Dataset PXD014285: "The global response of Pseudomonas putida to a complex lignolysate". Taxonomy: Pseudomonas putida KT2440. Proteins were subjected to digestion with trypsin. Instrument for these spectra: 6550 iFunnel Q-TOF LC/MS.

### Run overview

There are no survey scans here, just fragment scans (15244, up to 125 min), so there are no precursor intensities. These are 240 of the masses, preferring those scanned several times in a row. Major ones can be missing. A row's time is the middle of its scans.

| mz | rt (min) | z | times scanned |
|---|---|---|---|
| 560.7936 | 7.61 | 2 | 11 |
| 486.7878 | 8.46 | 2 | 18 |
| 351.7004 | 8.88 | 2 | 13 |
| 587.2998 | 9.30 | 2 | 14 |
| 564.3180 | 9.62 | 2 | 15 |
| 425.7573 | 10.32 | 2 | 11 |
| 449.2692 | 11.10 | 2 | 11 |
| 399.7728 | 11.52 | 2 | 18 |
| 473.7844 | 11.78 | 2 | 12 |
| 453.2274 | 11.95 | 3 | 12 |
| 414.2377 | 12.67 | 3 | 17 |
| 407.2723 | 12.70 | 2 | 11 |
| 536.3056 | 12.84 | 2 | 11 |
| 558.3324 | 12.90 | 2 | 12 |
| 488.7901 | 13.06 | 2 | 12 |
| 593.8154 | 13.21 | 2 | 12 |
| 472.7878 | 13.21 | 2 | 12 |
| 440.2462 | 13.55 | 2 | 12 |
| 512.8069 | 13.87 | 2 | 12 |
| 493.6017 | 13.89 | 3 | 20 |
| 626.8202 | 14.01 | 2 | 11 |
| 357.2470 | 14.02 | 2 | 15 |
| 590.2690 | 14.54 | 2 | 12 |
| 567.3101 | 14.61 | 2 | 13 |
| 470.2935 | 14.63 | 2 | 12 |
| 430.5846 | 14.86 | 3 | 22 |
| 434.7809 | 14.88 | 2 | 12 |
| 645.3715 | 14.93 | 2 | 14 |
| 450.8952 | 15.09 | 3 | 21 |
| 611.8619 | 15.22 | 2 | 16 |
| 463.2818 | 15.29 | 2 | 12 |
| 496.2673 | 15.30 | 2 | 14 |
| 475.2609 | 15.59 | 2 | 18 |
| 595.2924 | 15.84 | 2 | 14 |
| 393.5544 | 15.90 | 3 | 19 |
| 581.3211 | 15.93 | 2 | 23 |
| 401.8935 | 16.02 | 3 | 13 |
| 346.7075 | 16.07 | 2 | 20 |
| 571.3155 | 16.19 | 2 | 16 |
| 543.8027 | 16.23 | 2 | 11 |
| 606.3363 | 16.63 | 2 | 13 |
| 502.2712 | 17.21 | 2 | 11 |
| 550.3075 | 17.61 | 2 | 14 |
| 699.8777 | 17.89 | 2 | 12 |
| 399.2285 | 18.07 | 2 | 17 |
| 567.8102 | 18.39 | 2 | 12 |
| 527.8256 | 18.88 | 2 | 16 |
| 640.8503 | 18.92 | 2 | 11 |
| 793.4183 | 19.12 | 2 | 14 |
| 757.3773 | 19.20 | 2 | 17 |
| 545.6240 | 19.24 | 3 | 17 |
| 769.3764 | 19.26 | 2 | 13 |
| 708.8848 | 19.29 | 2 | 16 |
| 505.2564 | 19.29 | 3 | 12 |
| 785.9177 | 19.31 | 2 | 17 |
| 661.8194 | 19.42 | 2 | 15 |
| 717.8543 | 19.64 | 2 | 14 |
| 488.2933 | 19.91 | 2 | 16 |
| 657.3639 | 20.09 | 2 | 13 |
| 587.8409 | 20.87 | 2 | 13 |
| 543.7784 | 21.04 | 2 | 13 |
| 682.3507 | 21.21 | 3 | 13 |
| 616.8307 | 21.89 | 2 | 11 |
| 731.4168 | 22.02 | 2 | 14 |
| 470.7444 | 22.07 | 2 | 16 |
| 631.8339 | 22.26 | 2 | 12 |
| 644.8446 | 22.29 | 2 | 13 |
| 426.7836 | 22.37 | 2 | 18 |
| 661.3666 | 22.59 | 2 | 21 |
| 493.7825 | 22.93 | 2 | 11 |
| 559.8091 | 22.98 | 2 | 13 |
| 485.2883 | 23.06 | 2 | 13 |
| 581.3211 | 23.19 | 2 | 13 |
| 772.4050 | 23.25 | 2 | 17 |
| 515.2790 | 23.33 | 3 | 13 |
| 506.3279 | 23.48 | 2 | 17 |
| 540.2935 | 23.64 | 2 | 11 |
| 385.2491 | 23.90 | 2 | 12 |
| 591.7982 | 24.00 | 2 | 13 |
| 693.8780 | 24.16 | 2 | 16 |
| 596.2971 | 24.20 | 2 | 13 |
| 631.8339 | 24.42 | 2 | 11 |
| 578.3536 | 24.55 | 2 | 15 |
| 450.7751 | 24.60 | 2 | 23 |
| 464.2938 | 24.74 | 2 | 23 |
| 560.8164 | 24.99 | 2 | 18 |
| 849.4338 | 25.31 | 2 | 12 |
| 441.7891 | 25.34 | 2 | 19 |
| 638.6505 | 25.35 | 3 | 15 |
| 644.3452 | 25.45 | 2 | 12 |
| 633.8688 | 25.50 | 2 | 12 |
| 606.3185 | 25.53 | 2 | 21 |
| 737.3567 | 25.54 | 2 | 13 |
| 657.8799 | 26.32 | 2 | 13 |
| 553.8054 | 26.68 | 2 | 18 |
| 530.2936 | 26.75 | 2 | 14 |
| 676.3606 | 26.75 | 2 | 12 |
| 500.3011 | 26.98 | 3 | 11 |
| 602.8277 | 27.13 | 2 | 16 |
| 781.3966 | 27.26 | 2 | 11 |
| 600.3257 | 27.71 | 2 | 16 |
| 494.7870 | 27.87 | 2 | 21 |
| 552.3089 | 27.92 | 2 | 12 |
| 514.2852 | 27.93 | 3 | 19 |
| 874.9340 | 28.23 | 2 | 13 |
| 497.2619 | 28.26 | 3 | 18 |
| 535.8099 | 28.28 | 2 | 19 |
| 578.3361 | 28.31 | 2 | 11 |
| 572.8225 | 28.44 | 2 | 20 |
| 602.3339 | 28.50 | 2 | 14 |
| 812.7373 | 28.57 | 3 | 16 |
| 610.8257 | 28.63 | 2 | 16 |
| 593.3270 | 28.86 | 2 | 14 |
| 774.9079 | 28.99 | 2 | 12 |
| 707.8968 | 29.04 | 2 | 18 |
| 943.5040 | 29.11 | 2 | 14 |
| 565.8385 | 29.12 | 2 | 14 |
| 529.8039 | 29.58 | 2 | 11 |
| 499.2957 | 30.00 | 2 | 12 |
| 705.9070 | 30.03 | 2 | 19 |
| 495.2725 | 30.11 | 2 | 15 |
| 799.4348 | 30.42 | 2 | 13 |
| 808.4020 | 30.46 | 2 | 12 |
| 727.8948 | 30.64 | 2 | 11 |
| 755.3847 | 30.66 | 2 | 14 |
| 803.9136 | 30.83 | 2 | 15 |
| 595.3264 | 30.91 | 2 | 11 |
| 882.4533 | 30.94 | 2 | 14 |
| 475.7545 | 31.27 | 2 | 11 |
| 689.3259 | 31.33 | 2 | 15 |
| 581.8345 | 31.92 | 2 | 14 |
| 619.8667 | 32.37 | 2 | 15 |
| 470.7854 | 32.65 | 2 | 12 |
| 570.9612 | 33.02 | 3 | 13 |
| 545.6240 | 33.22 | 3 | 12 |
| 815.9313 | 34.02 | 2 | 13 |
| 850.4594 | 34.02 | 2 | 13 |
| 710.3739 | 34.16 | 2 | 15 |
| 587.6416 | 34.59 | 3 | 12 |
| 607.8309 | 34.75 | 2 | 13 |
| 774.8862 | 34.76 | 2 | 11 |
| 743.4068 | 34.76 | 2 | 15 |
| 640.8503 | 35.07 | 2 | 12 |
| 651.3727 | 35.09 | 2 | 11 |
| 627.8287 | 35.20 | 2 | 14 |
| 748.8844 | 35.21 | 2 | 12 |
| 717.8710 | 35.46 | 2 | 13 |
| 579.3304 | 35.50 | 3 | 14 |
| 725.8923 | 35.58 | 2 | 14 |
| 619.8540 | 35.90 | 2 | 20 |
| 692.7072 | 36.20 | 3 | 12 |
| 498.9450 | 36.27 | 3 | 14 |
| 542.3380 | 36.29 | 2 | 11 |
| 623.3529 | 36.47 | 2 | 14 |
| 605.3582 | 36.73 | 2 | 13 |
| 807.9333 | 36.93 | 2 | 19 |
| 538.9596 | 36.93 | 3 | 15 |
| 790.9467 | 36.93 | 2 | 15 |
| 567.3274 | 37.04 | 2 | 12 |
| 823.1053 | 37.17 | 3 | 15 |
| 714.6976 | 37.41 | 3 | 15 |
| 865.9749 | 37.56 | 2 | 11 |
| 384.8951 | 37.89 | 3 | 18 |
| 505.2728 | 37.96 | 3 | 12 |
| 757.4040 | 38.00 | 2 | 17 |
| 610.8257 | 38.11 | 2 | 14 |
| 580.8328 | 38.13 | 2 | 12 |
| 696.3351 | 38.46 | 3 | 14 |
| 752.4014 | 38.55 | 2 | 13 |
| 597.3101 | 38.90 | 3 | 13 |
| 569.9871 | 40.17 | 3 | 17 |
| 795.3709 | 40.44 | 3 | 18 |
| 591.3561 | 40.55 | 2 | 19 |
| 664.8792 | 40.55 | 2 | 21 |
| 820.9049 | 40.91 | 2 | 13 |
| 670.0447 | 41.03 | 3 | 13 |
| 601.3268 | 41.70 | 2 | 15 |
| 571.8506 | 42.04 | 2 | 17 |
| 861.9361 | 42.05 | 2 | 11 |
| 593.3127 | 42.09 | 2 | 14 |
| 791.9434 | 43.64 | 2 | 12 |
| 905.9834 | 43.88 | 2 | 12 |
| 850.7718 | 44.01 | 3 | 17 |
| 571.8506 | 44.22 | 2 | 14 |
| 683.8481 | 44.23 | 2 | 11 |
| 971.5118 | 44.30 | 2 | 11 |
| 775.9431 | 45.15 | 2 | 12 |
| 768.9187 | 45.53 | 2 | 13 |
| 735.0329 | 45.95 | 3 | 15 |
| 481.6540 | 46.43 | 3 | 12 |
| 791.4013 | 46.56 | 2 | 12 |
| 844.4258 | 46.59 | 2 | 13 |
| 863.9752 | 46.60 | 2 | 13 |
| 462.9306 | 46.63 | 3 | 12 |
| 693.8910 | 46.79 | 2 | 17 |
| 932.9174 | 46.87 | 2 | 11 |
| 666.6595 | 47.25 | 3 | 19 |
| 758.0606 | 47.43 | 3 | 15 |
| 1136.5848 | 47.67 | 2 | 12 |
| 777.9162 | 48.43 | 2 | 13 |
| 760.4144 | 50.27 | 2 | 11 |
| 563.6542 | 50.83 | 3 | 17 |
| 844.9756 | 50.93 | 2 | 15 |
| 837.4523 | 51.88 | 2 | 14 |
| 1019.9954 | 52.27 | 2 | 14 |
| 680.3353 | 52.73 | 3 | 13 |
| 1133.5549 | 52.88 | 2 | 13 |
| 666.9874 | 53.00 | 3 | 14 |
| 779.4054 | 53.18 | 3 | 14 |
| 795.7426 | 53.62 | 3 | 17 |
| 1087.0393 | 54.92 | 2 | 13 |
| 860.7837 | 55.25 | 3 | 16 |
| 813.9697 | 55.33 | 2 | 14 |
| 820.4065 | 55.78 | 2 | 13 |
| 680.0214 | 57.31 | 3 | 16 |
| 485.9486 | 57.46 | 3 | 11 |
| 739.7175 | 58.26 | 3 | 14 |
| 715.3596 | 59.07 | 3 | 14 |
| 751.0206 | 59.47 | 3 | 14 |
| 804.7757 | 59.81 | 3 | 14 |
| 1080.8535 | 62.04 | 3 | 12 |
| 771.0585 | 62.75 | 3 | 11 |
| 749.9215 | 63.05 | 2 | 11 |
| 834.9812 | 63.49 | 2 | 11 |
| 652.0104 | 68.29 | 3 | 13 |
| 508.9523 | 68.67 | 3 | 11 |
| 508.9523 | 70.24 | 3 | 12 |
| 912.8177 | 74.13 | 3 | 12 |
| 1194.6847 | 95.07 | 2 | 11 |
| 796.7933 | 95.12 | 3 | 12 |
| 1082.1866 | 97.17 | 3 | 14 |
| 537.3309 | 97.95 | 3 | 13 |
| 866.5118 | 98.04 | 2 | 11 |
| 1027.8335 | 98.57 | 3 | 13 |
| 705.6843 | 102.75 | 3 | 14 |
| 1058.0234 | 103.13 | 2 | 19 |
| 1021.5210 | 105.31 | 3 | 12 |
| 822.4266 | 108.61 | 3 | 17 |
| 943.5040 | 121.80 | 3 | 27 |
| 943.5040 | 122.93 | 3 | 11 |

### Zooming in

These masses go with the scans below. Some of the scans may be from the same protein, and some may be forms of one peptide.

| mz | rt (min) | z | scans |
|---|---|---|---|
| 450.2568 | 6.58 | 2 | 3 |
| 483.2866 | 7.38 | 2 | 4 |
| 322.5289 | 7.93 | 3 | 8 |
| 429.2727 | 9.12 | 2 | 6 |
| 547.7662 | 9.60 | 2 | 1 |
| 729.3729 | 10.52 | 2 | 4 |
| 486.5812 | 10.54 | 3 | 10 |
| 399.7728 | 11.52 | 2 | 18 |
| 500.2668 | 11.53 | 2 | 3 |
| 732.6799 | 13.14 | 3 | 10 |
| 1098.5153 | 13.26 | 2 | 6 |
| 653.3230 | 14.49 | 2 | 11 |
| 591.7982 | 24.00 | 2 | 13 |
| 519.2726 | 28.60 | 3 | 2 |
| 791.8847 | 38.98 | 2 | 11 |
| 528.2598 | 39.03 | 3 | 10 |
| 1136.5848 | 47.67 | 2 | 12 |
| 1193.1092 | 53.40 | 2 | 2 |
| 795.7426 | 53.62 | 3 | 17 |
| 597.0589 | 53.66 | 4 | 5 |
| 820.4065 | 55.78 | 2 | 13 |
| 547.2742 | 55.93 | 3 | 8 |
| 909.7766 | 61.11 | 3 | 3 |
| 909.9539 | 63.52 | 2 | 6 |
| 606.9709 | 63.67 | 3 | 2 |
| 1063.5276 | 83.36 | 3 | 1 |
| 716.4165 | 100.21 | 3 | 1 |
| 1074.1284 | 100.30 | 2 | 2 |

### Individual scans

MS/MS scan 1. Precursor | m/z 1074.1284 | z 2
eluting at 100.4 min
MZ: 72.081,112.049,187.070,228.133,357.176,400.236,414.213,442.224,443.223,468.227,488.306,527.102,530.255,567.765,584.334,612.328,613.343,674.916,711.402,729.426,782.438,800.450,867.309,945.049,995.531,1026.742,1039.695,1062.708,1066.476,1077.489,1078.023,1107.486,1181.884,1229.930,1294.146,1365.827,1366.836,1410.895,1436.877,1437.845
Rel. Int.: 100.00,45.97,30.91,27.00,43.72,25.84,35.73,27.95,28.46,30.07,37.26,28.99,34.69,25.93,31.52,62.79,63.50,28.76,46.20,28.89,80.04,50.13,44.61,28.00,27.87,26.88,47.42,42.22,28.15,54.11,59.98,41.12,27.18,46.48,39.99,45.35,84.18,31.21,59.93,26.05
Possible peptides: {"VGAVDAVVAPELLLAGALDLIK": 0.90}
From: Fatty acid oxidation complex subunit alpha (fadB, Q88L02)
Fragment annotation:
488.31 y4
1365.83 y13
1436.88 y14
228.13 b3
442.22 b5
612.33 b7
711.40 b8
782.44 b9
584.33 a7
357.18 AVDA internal
72.08 imm V

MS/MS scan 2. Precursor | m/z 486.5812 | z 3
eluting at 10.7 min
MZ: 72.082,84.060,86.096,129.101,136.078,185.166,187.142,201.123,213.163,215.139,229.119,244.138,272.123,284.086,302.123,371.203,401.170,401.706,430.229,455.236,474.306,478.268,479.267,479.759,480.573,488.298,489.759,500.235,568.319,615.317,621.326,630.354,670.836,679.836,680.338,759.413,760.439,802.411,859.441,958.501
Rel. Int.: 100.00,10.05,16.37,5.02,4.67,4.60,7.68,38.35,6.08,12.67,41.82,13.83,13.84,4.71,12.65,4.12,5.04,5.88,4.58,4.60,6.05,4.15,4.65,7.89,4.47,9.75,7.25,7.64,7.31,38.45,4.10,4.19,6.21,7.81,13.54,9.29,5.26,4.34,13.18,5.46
Possible peptides: {"VEGDVVGAYLHGNK": 0.99}
From: Elongation factor Ts (tsf, Q88MH9)
Fragment annotation:
455.24 y4
568.32 y5
802.41 y7
401.71 y7²⁺
859.44 y8
430.23 y8²⁺
958.50 y9
479.76 y9²⁺
615.32 y12²⁺
679.84 y13²⁺
229.12 b2
401.17 b4
500.24 b5
129.10 y1-H2O
670.84 y13-H2O²⁺
201.12 a2
480.57 precursor-H2O³⁺
272.12 GDV internal
72.08 imm V
86.10 imm L/I
136.08 imm Y

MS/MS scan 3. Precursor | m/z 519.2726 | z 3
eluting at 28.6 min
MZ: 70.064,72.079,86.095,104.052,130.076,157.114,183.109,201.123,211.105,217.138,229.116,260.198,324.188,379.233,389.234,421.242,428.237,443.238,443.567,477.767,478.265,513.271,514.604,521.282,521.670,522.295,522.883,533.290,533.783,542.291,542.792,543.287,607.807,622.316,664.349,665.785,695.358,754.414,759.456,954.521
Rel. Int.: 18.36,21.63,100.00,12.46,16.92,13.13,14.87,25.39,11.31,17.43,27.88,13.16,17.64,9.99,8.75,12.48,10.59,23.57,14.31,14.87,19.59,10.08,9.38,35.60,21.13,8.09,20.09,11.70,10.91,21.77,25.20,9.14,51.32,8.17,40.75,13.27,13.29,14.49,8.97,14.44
Possible peptides: {"EVLMESIDIHELK": 0.90}
From: Fumarate hydratase class I (PP_0897, Q88PF3)
Fragment annotation:
260.20 y2
389.23 y3
754.41 y6
954.52 y8
477.77 y8²⁺
542.29 y9²⁺
607.81 y10²⁺
664.35 y11²⁺
443.24 y11³⁺
229.12 b2
533.29 y9-H2O²⁺
533.78 y9-NH3²⁺
211.11 b2-H2O
324.19 b3-H2O
201.12 a2
513.27 precursor-H2O³⁺
72.08 imm V
86.10 imm L/I
104.05 imm M
542.79 y9²⁺ 13C

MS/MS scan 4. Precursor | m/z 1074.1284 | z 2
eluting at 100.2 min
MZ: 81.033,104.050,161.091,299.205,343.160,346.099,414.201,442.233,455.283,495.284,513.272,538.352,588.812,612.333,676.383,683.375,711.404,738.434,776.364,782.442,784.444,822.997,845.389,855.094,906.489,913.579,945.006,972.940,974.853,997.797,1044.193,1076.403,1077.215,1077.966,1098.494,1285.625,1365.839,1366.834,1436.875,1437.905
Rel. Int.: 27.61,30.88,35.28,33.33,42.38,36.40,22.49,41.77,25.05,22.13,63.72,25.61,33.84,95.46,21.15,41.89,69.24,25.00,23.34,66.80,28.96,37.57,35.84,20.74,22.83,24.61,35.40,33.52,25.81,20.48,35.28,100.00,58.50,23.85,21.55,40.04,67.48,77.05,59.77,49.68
Same precursor as scan 1 and at about the same time. Shared peaks include that scan's b5, b7, b8, b9, y13 and y14.
Possible peptides: {"VGAVDAVVAPELLLAGALDLIK": 0.90}
From: Fatty acid oxidation complex subunit alpha (fadB, Q88L02)
Fragment annotation:
913.58 y9
1365.84 y13
1436.88 y14
442.23 b5
513.27 b6
612.33 b7
711.40 b8
782.44 b9
343.16 GAVD internal
1366.83 y13 13C

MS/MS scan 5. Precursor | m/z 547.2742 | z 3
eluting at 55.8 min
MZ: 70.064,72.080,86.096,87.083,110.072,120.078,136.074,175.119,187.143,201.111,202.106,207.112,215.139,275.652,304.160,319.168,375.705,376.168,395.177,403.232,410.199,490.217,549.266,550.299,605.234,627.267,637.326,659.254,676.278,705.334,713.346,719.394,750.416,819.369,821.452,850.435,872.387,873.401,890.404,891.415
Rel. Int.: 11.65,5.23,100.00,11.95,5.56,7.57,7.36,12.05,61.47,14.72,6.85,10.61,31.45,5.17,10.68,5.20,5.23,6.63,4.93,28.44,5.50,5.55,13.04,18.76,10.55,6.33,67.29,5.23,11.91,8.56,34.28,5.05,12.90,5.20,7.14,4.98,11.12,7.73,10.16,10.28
Possible peptides: {"TLPMFNDALSFVER": 0.99}
From: Small ribosomal subunit protein uS2 (rpsB, Q88MI0)
Fragment annotation:
175.12 y1
304.16 y2
403.23 y3
550.30 y4
275.65 y4²⁺
637.33 y5
319.17 y5²⁺
750.42 y6
375.71 y6²⁺
821.45 y7
713.35 y12²⁺
215.14 b2
819.37 b7
890.40 b8
872.39 b8-H2O
187.14 a2
376.17 PMF internal
605.23 PMFND internal
676.28 PMFNDA internal
70.06 imm P
72.08 imm V
86.10 imm L/I
891.42 b8 13C

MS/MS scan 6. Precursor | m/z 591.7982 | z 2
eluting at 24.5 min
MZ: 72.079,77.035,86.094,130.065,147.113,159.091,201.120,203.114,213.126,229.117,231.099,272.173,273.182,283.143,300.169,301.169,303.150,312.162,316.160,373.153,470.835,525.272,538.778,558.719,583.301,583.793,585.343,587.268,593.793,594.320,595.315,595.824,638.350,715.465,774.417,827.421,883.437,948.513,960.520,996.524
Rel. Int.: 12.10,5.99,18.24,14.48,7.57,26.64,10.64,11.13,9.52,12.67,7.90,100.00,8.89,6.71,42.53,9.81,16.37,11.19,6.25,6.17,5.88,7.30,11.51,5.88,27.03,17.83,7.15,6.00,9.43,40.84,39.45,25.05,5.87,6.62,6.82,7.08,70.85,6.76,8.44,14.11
Possible peptides: {"WLGGMLTNYK": 0.99}
From: Small ribosomal subunit protein uS2 (rpsB, Q88MI0)
Fragment annotation:
147.11 y1
525.27 y4
638.35 y5
883.44 y8
996.52 y9
300.17 b2
272.17 a2
583.30 precursor-NH3²⁺
86.09 imm L/I
159.09 imm W

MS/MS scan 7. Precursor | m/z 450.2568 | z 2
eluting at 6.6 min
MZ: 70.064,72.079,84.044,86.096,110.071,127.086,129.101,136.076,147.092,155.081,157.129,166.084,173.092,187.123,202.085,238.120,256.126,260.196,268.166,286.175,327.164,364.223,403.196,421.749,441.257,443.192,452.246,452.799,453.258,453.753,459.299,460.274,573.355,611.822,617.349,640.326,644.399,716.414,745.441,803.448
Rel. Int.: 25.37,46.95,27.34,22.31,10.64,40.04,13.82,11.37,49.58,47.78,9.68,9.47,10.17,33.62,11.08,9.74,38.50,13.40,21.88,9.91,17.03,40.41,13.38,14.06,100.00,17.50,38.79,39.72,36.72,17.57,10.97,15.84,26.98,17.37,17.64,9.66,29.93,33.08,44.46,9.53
Possible peptides: {"GPTAIEAIK": 0.90}
From: Fumarate hydratase class I (PP_0897, Q88PF3)
Fragment annotation:
260.20 y2
460.27 y4
573.36 y5
644.40 y6
745.44 y7
421.75 y8²⁺
155.08 b2
256.13 b3
327.16 b4
640.33 b7
129.10 y1-H2O
364.22 y7-H2O²⁺
238.12 b3-H2O
127.09 a2
441.26 precursor-H2O²⁺
173.09 TA internal
268.17 TAI-H2O internal
286.18 TAI internal
70.06 imm P
84.04 imm E-H2O
86.10 imm L/I

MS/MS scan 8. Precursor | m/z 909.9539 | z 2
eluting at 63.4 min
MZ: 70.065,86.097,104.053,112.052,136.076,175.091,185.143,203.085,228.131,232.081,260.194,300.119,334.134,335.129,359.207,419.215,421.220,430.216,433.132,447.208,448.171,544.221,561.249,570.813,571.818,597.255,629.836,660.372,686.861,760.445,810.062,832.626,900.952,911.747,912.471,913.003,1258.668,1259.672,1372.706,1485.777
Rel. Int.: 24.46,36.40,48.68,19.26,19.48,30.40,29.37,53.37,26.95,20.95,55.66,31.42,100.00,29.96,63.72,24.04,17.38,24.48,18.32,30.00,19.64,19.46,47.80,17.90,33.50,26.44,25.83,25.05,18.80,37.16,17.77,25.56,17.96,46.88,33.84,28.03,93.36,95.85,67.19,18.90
Possible peptides: {"MAMLNPSDSIVDWVLK": 0.90}
From: Fumarate hydratase class I (PP_0897, Q88PF3)
Fragment annotation:
260.19 y2
660.37 y5
1258.67 y11
629.84 y11²⁺
1372.71 y12
686.86 y12²⁺
1485.78 y13
203.09 b2
447.21 b4
561.25 b5
544.22 b5-NH3
175.09 a2
419.22 a4
900.95 precursor-H2O²⁺
228.13 LN internal
300.12 PSD internal
70.07 imm P
86.10 imm L/I
104.05 imm M
1259.67 y11 13C

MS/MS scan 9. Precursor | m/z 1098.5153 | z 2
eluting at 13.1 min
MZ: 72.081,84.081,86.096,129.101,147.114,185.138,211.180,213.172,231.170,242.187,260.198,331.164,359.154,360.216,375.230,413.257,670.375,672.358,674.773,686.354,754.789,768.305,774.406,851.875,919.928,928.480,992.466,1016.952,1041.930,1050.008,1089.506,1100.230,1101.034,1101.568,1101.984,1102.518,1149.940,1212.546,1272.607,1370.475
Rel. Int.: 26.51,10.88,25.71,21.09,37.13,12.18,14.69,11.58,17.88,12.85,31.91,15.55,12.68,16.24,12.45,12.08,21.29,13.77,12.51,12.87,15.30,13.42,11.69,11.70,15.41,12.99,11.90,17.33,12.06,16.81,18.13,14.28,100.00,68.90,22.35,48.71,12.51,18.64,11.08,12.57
Possible peptides: {"VLESAVANAEHNEGADVDDLK": 0.90}
From: Large ribosomal subunit protein uL22 (rplV, Q88QN0)
Fragment annotation:
147.11 y1
260.20 y2
375.23 y3
1212.55 y11
992.47 y19²⁺
670.38 b7
242.19 y2-H2O
1016.95 b20-NH3²⁺
1089.51 precursor-H2O²⁺
72.08 imm V
84.08 imm K-NH3
86.10 imm L/I

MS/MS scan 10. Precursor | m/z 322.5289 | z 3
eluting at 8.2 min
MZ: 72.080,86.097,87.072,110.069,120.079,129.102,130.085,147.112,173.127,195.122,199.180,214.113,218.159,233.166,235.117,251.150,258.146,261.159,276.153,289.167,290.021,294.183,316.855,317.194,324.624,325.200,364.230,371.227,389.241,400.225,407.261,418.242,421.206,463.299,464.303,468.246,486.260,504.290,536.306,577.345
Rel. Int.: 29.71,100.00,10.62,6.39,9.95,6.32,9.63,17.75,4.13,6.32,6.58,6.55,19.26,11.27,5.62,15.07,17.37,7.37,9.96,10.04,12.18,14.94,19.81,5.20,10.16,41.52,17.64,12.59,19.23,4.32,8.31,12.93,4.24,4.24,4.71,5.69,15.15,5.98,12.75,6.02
Possible peptides: {"IHIVNLEK": 0.99}
From: Small ribosomal subunit protein uS2 (rpsB, Q88MI0)
Fragment annotation:
147.11 y1
276.15 y2
389.24 y3
195.12 y3²⁺
251.15 b2
364.23 b3
463.30 b4
577.35 b5
129.10 y1-H2O
130.09 y1-NH3
258.15 y2-H2O
371.23 y3-H2O
486.26 y4-NH3
316.86 precursor-NH3³⁺
72.08 imm V
86.10 imm L/I
110.07 imm H

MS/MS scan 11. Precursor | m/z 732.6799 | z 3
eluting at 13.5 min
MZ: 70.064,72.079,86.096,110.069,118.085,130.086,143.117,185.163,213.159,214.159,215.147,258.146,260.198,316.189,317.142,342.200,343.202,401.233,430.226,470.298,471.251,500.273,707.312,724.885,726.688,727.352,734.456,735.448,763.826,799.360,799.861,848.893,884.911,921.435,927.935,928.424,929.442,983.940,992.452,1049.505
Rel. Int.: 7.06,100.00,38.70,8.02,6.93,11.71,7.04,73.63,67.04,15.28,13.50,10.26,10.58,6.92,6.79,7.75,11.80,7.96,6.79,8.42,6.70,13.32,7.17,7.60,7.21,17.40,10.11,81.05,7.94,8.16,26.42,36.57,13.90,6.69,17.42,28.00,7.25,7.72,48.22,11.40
Possible peptides: {"VLESAVANAEHNEGADVDDLK": 0.90}
From: Large ribosomal subunit protein uL22 (rplV, Q88QN0)
Fragment annotation:
260.20 y2
799.36 y15²⁺
848.89 y16²⁺
927.94 y18²⁺
992.45 y19²⁺
213.16 b2
342.20 b3
500.27 b5
130.09 y1-NH3
983.94 y19-NH3²⁺
185.16 a2
726.69 precursor-H2O³⁺
258.15 SAV internal
72.08 imm V
86.10 imm L/I
110.07 imm H

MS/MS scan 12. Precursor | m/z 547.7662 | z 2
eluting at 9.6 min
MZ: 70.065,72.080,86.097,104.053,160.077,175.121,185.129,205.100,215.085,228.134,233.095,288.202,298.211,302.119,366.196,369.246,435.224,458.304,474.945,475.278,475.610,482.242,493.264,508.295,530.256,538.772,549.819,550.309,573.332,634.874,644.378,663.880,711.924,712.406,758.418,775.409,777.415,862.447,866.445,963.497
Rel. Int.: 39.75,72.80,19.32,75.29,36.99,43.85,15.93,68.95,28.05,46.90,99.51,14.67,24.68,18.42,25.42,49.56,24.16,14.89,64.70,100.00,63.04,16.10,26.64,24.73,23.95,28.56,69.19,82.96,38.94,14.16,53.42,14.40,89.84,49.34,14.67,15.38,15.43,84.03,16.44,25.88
Possible peptides: {"MTSMADAVIR": 0.99}
From: Small ribosomal subunit protein uS2 (rpsB, Q88MI0)
Fragment annotation:
175.12 y1
288.20 y2
458.30 y4
573.33 y5
644.38 y6
775.41 y7
862.45 y8
963.50 y9
482.24 y9²⁺
233.10 b2
215.09 b2-H2O
302.12 b3-H2O
205.10 a2
538.77 precursor-H2O²⁺
72.08 imm V
86.10 imm L/I
104.05 imm M

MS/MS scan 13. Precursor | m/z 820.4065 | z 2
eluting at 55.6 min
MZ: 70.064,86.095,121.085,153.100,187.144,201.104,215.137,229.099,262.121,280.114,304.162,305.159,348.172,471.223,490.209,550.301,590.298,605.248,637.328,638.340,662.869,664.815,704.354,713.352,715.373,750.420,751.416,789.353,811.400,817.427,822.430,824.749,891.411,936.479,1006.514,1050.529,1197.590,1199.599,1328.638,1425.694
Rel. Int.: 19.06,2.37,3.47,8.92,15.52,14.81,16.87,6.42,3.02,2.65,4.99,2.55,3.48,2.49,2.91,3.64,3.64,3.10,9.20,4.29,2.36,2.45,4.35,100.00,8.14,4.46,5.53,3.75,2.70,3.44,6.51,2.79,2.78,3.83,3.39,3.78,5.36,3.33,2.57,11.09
The same neutral mass as scan 5, in a different charge state and at about the same time. The peaks in common include that scan's b2, y2, y4, y5, y6 and y12²⁺.
Possible peptides: {"TLPMFNDALSFVER": 0.99}
From: Small ribosomal subunit protein uS2 (rpsB, Q88MI0)
Fragment annotation:
304.16 y2
550.30 y4
637.33 y5
750.42 y6
936.48 y8
1050.53 y9
1197.59 y10
1328.64 y11
664.82 y11²⁺
1425.69 y12
713.35 y12²⁺
215.14 b2
590.30 b5
704.35 b6
187.14 a2
811.40 precursor-H2O²⁺
262.12 FN internal
70.06 imm P
86.10 imm L/I

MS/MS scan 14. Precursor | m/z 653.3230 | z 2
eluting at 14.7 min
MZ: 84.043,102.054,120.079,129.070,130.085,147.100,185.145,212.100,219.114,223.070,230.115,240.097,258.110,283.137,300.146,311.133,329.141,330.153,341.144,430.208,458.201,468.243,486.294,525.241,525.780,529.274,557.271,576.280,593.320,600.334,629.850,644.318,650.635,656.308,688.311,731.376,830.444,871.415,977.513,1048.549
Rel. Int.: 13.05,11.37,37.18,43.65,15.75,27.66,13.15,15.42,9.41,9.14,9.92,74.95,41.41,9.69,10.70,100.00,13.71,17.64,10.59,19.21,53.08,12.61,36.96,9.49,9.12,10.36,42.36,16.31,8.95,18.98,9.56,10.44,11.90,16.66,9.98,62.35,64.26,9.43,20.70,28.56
Possible peptides: {"EQAFVMNPEIK": 0.99}
From: Elongation factor Ts (tsf, Q88MH9)
Fragment annotation:
486.29 y4
600.33 y5
731.38 y6
830.44 y7
977.51 y8
1048.55 y9
258.11 b2
329.14 b3
130.09 y1-NH3
240.10 b2-H2O
311.13 b3-H2O
458.20 b4-H2O
557.27 b5-H2O
688.31 b6-H2O
102.05 a1
230.12 a2
644.32 precursor-H2O²⁺
219.11 AF internal
341.14 NPE internal
84.04 imm E-H2O
120.08 imm F

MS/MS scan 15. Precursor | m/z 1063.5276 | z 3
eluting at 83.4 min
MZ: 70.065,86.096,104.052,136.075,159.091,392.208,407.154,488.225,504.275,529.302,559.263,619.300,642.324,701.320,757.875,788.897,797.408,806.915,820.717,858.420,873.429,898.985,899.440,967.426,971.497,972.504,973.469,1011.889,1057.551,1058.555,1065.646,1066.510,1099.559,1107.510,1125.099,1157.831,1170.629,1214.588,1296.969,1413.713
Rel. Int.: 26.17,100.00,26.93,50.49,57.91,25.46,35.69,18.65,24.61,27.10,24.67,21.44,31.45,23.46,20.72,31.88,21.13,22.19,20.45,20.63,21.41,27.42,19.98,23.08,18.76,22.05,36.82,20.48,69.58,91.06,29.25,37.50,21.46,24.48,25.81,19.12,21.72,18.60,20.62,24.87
Possible peptides: {"TTEQVGELIGADWLVYQDLPDLIDSVGGGK": 0.90}
From: Amidophosphoribosyltransferase (purF, Q88LD5)
Fragment annotation:
504.28 y6
619.30 y7
1057.55 y11
1170.63 y12
1413.71 y14
788.90 y15²⁺
559.26 b5
858.42 b8
971.50 b9
1099.56 b11
1214.59 b12
407.15 YQD internal
70.07 imm P
86.10 imm L/I
136.08 imm Y
159.09 imm W
972.50 b9 13C
1058.56 y11 13C

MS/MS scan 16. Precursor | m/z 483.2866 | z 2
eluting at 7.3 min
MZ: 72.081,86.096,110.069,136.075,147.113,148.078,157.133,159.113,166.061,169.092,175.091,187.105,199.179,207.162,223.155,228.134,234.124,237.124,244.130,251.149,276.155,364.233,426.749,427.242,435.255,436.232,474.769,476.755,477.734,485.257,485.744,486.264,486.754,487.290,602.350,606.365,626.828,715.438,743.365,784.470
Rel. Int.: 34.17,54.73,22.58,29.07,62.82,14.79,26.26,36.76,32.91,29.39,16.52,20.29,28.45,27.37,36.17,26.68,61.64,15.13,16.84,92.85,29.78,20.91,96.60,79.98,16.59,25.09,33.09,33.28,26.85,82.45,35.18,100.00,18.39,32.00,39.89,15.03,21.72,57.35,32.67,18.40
The same neutral mass as scan 10, in a different charge state. Shared peaks include that scan's b2, b3, y1 and y2.
Possible peptides: {"IHIVNLEK": 0.99}
From: Small ribosomal subunit protein uS2 (rpsB, Q88MI0)
Fragment annotation:
147.11 y1
276.16 y2
602.35 y5
715.44 y6
426.75 y7²⁺
251.15 b2
364.23 b3
223.16 a2
228.13 NL internal
72.08 imm V
86.10 imm L/I
110.07 imm H

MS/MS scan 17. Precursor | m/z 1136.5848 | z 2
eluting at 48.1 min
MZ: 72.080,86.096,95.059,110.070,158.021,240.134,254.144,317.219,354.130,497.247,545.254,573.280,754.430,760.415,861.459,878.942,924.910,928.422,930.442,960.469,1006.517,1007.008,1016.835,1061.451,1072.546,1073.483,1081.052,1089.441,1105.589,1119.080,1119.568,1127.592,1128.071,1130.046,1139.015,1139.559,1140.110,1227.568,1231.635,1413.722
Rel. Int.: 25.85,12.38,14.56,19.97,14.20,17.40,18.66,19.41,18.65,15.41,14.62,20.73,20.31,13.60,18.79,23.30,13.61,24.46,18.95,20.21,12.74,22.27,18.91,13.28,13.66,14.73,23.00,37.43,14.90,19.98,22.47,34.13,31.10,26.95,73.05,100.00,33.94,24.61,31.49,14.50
Possible peptides: {"LFGSIGTHDIADALTASGVEVAK": 0.60}
From: Large ribosomal subunit protein bL9 (rplI, Q88DF1), if the peptide is right
Fragment annotation:
317.22 y3
760.42 y8
861.46 y9
1231.64 y13
1006.52 y21²⁺
1227.57 b12
1127.59 precursor-H2O²⁺
1128.07 precursor-NH3²⁺
72.08 imm V
86.10 imm L/I
110.07 imm H

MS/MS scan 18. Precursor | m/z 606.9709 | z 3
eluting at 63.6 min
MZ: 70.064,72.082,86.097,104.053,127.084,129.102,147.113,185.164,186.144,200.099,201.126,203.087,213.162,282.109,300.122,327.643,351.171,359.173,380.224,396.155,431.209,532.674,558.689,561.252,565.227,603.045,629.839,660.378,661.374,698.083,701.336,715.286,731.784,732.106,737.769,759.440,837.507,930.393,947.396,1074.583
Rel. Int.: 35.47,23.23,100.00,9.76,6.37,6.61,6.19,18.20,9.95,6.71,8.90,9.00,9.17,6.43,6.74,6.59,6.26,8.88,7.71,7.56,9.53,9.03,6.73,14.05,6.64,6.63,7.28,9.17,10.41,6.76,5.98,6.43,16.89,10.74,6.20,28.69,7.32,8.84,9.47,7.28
Same neutral mass as scan 8, in a different charge state and at about the same time. Recurring here: scan 8's b2, b5, y5 and y11²⁺.
Possible peptides: {"MAMLNPSDSIVDWVLK": 0.90}
From: Fumarate hydratase class I (PP_0897, Q88PF3)
Fragment annotation:
147.11 y1
660.38 y5
759.44 y6
380.22 y6²⁺
1074.58 y9
629.84 y11²⁺
203.09 b2
561.25 b5
947.40 b9
129.10 y1-H2O
185.16 IV-CO internal
201.13 SI internal
213.16 IV internal
282.11 PSD-H2O internal
300.12 PSD internal
359.17 MLN internal
70.06 imm P
72.08 imm V
86.10 imm L/I
104.05 imm M

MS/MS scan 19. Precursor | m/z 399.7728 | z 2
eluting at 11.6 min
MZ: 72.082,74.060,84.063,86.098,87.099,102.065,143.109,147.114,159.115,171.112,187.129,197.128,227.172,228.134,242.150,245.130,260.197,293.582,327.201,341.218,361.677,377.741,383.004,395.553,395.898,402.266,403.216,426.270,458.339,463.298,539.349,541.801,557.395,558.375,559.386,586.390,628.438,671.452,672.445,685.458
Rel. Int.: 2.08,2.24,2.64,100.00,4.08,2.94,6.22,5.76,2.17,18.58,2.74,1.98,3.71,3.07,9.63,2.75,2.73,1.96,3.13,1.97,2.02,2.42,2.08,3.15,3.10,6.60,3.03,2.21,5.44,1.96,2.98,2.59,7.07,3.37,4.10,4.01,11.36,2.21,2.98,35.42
Possible peptides: {"IGAVVVLK": 0.99}
From: Elongation factor Ts (tsf, Q88MH9)
Fragment annotation:
147.11 y1
260.20 y2
458.34 y4
557.40 y5
628.44 y6
685.46 y7
171.11 b2
242.15 b3
341.22 b4
539.35 b6
228.13 GAV internal
327.20 GAVV internal
72.08 imm V
86.10 imm L/I

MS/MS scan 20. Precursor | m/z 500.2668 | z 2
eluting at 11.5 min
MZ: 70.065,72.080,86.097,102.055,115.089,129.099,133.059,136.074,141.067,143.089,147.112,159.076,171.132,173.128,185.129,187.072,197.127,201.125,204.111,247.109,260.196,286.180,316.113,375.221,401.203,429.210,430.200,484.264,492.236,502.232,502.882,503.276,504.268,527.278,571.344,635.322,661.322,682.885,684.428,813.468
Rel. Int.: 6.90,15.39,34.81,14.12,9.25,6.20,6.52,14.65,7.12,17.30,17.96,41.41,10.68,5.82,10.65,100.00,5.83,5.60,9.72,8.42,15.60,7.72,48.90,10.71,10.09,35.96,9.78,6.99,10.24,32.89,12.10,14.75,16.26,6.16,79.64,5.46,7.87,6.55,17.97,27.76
Possible peptides: {"GEELPVDLK": 0.99}
From: Fumarate hydratase class I (PP_0897, Q88PF3)
Fragment annotation:
147.11 y1
260.20 y2
375.22 y3
571.34 y5
684.43 y6
813.47 y7
187.07 b2
316.11 b3
159.08 a2
197.13 PV internal
70.07 imm P
72.08 imm V
86.10 imm L/I
102.06 imm E

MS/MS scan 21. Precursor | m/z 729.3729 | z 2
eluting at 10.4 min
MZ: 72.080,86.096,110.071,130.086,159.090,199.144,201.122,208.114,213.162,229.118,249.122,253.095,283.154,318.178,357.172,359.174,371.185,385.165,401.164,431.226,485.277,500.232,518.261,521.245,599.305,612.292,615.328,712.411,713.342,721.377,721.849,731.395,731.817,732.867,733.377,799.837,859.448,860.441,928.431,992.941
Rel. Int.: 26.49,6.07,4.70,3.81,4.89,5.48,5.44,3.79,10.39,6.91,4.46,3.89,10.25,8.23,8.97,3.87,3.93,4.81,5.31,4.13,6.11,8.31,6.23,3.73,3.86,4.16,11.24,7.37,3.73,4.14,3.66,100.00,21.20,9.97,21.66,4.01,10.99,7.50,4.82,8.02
Same neutral mass as scan 2, at another charge and at about the same time. Shared peaks include that scan's b2, b4, b5, y8 and y12²⁺.
Possible peptides: {"VEGDVVGAYLHGNK": 0.90}
From: Elongation factor Ts (tsf, Q88MH9)
Fragment annotation:
318.18 y3
731.40 y6
859.45 y8
615.33 y12²⁺
229.12 b2
401.16 b4
500.23 b5
599.31 b6
130.09 y1-NH3
201.12 a2
199.14 VV internal
72.08 imm V
86.10 imm L/I
110.07 imm H

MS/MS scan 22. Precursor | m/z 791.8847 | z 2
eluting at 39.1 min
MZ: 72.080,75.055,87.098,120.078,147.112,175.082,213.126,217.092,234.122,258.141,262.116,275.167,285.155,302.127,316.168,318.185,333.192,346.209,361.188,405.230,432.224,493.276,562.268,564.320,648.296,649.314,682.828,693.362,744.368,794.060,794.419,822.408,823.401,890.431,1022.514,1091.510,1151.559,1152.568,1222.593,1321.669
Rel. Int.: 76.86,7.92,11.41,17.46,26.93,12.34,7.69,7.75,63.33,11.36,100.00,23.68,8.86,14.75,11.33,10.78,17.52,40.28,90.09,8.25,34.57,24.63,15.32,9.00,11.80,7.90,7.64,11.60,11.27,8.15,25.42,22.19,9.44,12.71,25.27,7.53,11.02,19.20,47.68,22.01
Possible peptides: {"NFVAESLEEAFAQK": 0.65, "NFVAESIEEAFAQK": 0.30}
Mass alone cannot separate the I and L versions.
From: Elongation factor Ts (tsf, Q88MH9)
Fragment annotation for the leading candidate:
147.11 y1
275.17 y2
346.21 y3
493.28 y4
564.32 y5
693.36 y6
822.41 y7
1022.51 y9
1151.56 y10
1222.59 y11
1321.67 y12
262.12 b2
361.19 b3
432.22 b4
648.30 b6
890.43 b8
258.14 y2-NH3
744.37 b7-NH3
234.12 a2
333.19 a3
72.08 imm V
120.08 imm F

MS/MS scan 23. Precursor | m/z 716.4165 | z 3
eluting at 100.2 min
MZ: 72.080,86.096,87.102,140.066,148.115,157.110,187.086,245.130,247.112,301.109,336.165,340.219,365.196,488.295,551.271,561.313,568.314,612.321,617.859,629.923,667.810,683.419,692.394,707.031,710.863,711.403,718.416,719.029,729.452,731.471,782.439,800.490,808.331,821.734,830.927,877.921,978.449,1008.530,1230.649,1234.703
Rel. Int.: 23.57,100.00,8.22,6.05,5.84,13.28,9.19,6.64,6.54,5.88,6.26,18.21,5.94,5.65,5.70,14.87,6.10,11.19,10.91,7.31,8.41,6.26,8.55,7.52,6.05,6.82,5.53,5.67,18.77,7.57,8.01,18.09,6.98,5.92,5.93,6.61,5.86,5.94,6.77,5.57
Possible peptides: {"VGAVDAVVAPELLLAGALDLIK": 0.90}
From: Fatty acid oxidation complex subunit alpha (fadB, Q88L02)
Fragment annotation:
729.45 y7
800.49 y8
683.42 y13²⁺
711.40 b8
782.44 b9
1008.53 b11
1234.70 b13
72.08 imm V
86.10 imm L/I

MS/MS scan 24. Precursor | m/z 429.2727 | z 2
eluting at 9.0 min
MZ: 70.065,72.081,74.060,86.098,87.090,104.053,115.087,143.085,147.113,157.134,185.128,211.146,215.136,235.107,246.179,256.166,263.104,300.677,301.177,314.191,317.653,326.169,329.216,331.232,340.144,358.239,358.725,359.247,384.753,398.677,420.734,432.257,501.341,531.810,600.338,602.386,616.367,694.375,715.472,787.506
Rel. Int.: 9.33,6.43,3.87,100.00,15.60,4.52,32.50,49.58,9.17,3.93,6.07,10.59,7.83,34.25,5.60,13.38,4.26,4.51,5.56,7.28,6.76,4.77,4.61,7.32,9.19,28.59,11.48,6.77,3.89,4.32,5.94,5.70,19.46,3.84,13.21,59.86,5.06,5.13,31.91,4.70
Possible peptides: {"AAITAALVK": 0.99}
From: Elongation factor Ts (tsf, Q88MH9)
Fragment annotation:
147.11 y1
246.18 y2
501.34 y5
602.39 y6
715.47 y7
358.24 y7²⁺
256.17 b3
384.75 y8-H2O²⁺
115.09 a2
157.13 AI-CO internal
185.13 AI internal
72.08 imm V
74.06 imm T
86.10 imm L/I

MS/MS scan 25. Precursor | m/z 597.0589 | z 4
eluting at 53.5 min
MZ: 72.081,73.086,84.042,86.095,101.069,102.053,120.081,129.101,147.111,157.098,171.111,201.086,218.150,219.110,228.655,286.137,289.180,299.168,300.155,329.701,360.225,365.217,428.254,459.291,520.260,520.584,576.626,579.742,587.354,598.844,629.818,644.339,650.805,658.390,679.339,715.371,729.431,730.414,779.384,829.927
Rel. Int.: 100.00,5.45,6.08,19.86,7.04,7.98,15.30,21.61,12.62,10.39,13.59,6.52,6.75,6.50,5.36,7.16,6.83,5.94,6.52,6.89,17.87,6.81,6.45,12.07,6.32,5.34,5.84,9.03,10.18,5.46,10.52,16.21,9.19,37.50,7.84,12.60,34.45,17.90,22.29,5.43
Possible peptides: {"VGEGIEKPVDDFAAEVAAQVAAAK": 0.90}
From: Elongation factor Ts (tsf, Q88MH9)
Fragment annotation:
147.11 y1
218.15 y2
360.23 y4
459.29 y5
587.35 y6
658.39 y7
329.70 y7²⁺
729.43 y8
365.22 y8²⁺
157.10 b2
286.14 b3
679.34 b13²⁺
779.38 b15²⁺
129.10 a2
171.11 GI internal
201.09 AE internal
300.16 EGI internal
428.25 GIEK internal
72.08 imm V
86.10 imm L/I
120.08 imm F
73.09 imm V 13C

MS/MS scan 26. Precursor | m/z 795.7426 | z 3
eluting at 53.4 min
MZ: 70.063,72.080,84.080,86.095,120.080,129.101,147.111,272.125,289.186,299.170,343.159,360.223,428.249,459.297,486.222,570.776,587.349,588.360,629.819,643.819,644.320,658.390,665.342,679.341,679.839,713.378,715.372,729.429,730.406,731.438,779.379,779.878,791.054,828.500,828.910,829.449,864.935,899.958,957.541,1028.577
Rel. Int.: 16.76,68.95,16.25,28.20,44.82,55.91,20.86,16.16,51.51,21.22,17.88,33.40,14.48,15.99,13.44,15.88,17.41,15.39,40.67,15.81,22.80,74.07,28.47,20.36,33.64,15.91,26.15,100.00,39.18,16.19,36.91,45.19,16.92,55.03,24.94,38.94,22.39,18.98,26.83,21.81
The same neutral mass as scan 25, at another charge and at about the same time. Shared peaks include that scan's b13²⁺, b15²⁺, y1, y4, y5, y6, y7 and y8.
Possible peptides: {"VGEGIEKPVDDFAAEVAAQVAAAK": 0.99}
From: Elongation factor Ts (tsf, Q88MH9)
Fragment annotation:
147.11 y1
289.19 y3
360.22 y4
459.30 y5
587.35 y6
658.39 y7
729.43 y8
828.50 y9
957.54 y10
1028.58 y11
343.16 b4
713.38 b7
643.82 b12²⁺
679.34 b13²⁺
779.38 b15²⁺
828.91 b16²⁺
899.96 b18²⁺
779.88 y16-NH3²⁺
129.10 a2
272.13 AAE internal
299.17 AQV internal
428.25 GIEK internal
70.06 imm P
72.08 imm V
84.08 imm K-NH3
86.10 imm L/I
120.08 imm F
644.32 b12²⁺ 13C
679.84 b13²⁺ 13C

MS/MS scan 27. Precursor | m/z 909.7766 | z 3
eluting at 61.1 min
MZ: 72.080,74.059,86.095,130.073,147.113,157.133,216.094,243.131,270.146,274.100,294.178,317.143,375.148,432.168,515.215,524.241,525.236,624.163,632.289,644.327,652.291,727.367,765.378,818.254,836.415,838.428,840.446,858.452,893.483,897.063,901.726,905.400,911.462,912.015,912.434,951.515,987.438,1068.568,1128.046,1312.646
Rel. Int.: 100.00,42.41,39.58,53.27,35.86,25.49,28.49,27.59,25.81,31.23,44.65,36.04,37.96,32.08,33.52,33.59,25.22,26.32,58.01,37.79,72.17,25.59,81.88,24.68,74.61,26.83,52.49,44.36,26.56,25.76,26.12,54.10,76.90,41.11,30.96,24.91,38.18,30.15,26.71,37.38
Possible peptides: {"TDGTSAVLLEVNSQTDFLALQDDFK": 0.90}
From: Elongation factor Ts (tsf, Q88MH9)
Fragment annotation:
147.11 y1
74.06 y1²⁺
294.18 y2
524.24 y4
652.29 y5
765.38 y6
836.42 y7
1312.65 y11
274.10 b3
375.15 b4
632.29 b7
858.45 b9
515.22 b6-H2O
727.37 b8-H2O
840.45 b9-H2O
1068.57 b11-H2O
243.13 LE internal
317.14 SQT internal
432.17 SQTD internal
72.08 imm V
86.10 imm L/I

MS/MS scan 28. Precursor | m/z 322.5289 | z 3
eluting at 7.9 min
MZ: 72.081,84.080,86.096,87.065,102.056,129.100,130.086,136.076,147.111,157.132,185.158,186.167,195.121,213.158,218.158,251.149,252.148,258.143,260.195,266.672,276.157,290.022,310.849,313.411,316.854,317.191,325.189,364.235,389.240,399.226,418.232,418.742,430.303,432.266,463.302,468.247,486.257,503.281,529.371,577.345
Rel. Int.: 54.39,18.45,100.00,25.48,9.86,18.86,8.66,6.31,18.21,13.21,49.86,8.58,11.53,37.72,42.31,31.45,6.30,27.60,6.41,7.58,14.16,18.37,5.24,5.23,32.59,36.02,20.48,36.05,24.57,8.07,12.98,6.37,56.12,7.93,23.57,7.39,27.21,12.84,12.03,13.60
The same precursor as scan 10 and at about the same time. Shared peaks include that scan's b2, b3, b4, b5, y1, y2, y3 and y3²⁺.
Possible peptides: {"IHIVNLEK": 0.99}
From: Small ribosomal subunit protein uS2 (rpsB, Q88MI0)
Fragment annotation:
147.11 y1
276.16 y2
389.24 y3
195.12 y3²⁺
503.28 y4
252.15 y4²⁺
251.15 b2
364.24 b3
463.30 b4
577.35 b5
129.10 y1-H2O
130.09 y1-NH3
258.14 y2-H2O
486.26 y4-NH3
418.23 y7-NH3²⁺
316.85 precursor-NH3³⁺
213.16 IV internal
72.08 imm V
84.08 imm K-NH3
86.10 imm L/I
102.06 imm E
317.19 precursor-NH3³⁺ 13C

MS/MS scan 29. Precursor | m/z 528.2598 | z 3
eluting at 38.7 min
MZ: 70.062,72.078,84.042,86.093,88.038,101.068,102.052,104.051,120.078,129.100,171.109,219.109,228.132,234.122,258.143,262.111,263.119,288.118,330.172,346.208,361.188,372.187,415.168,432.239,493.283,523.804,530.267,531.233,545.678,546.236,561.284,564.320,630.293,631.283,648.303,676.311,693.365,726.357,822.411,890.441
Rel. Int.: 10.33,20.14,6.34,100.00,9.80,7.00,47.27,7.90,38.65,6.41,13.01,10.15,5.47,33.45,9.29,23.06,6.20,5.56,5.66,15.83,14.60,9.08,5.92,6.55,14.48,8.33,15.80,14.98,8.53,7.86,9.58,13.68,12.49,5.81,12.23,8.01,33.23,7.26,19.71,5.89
Possible peptides: {"NFVAESLEEAFAQK": 0.65, "NFVAESIEEAFAQK": 0.30}
Mass alone cannot separate the I and L versions.
From: Elongation factor Ts (tsf, Q88MH9)
Fragment annotation for the leading candidate:
346.21 y3
493.28 y4
564.32 y5
693.37 y6
822.41 y7
361.19 b3
561.28 b5
648.30 b6
890.44 b8
258.14 y2-NH3
726.36 y13-NH3²⁺
630.29 b6-H2O
631.28 b6-NH3
234.12 a2
330.17 ESL internal

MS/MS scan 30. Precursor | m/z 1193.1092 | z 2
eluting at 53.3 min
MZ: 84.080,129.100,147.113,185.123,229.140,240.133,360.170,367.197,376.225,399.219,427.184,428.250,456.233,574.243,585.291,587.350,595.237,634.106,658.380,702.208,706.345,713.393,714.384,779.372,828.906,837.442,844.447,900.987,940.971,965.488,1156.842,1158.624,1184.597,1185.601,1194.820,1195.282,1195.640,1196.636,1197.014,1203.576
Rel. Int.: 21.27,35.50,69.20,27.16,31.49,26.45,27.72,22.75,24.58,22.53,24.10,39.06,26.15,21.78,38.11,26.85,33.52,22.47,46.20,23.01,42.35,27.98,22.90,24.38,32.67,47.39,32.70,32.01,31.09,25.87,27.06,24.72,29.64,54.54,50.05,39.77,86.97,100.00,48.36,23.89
Same neutral mass as scan 26, at another charge and at about the same time. Shared peaks include that scan's b7, b15²⁺, b16²⁺, y1, y6 and y7.
Possible peptides: {"VGEGIEKPVDDFAAEVAAQVAAAK": 0.90}
From: Elongation factor Ts (tsf, Q88MH9)
Fragment annotation:
147.11 y1
587.35 y6
658.38 y7
900.99 y18²⁺
965.49 y19²⁺
585.29 b6
713.39 b7
779.37 b15²⁺
828.91 b16²⁺
706.35 b14-NH3²⁺
1184.60 precursor-NH3²⁺
427.18 PVDD internal
428.25 GIEK internal
84.08 imm K-NH3

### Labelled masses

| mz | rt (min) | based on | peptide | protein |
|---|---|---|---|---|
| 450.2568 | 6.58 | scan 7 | GPTAIEAIK | Fumarate hydratase class I (Q88PF3) |
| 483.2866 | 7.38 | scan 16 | IHIVNLEK | rpsB |
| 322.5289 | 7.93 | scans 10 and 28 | IHIVNLEK | rpsB |
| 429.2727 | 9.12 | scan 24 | AAITAALVK | tsf |
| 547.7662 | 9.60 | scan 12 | MTSMADAVIR | rpsB |
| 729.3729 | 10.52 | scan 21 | VEGDVVGAYLHGNK | tsf |
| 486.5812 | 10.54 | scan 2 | VEGDVVGAYLHGNK | tsf |
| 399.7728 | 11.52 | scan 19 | IGAVVVLK | tsf |
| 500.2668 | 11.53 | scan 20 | GEELPVDLK | Fumarate hydratase class I (Q88PF3) |
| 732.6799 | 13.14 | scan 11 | VLESAVANAEHNEGADVDDLK | rplV |
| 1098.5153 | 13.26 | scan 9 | VLESAVANAEHNEGADVDDLK | rplV |
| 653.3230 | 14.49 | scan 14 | EQAFVMNPEIK | tsf |
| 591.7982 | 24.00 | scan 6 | WLGGMLTNYK | rpsB |
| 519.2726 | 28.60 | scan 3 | EVLMESIDIHELK | Fumarate hydratase class I (Q88PF3) |
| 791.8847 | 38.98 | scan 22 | NFVAESLEEAFAQK (I or L uncertain) | tsf |
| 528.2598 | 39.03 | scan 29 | NFVAESLEEAFAQK (I or L uncertain) | tsf |
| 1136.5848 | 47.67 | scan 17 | LFGSIGTHDIADALTASGVEVAK (uncertain) | rplI, if the peptide is right |
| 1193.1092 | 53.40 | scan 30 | VGEGIEKPVDDFAAEVAAQVAAAK | tsf |
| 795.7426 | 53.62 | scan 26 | VGEGIEKPVDDFAAEVAAQVAAAK | tsf |
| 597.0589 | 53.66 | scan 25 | VGEGIEKPVDDFAAEVAAQVAAAK | tsf |
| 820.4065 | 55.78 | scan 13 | TLPMFNDALSFVER | rpsB |
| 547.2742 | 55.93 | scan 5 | TLPMFNDALSFVER | rpsB |
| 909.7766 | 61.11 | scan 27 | TDGTSAVLLEVNSQTDFLALQDDFK | tsf |
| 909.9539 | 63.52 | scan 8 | MAMLNPSDSIVDWVLK | Fumarate hydratase class I (Q88PF3) |
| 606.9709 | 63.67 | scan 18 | MAMLNPSDSIVDWVLK | Fumarate hydratase class I (Q88PF3) |
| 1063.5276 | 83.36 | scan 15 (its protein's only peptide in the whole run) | TTEQVGELIGADWLVYQDLPDLIDSVGGGK | purF (rests on one peptide) |
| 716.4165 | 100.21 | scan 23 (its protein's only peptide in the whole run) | VGAVDAVVAPELLLAGALDLIK | fadB (rests on one peptide) |
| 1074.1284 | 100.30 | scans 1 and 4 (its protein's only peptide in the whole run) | VGAVDAVVAPELLLAGALDLIK | fadB (rests on one peptide) |

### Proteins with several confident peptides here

- Scans 2, 14, 19, 21, 22, 24, 25, 26, 27, 29 and 30: 7 peptides of Elongation factor Ts (tsf, Q88MH9). These scans cover residues 2-10, 66-104, 138-159, 233-243 and 263-286 of its 287 residues.
- Scans 3, 7, 8, 18 and 20: 4 peptides of Fumarate hydratase class I (PP_0897, Q88PF3). These scans cover residues 160-175, 207-219, 360-368 and 420-428 of its 507 residues.
- Scans 5, 6, 10, 12, 13, 16 and 28: 4 peptides of Small ribosomal subunit protein uS2 (rpsB, Q88MI0). These scans cover residues 38-59, 96-105 and 214-223 of its 245 residues.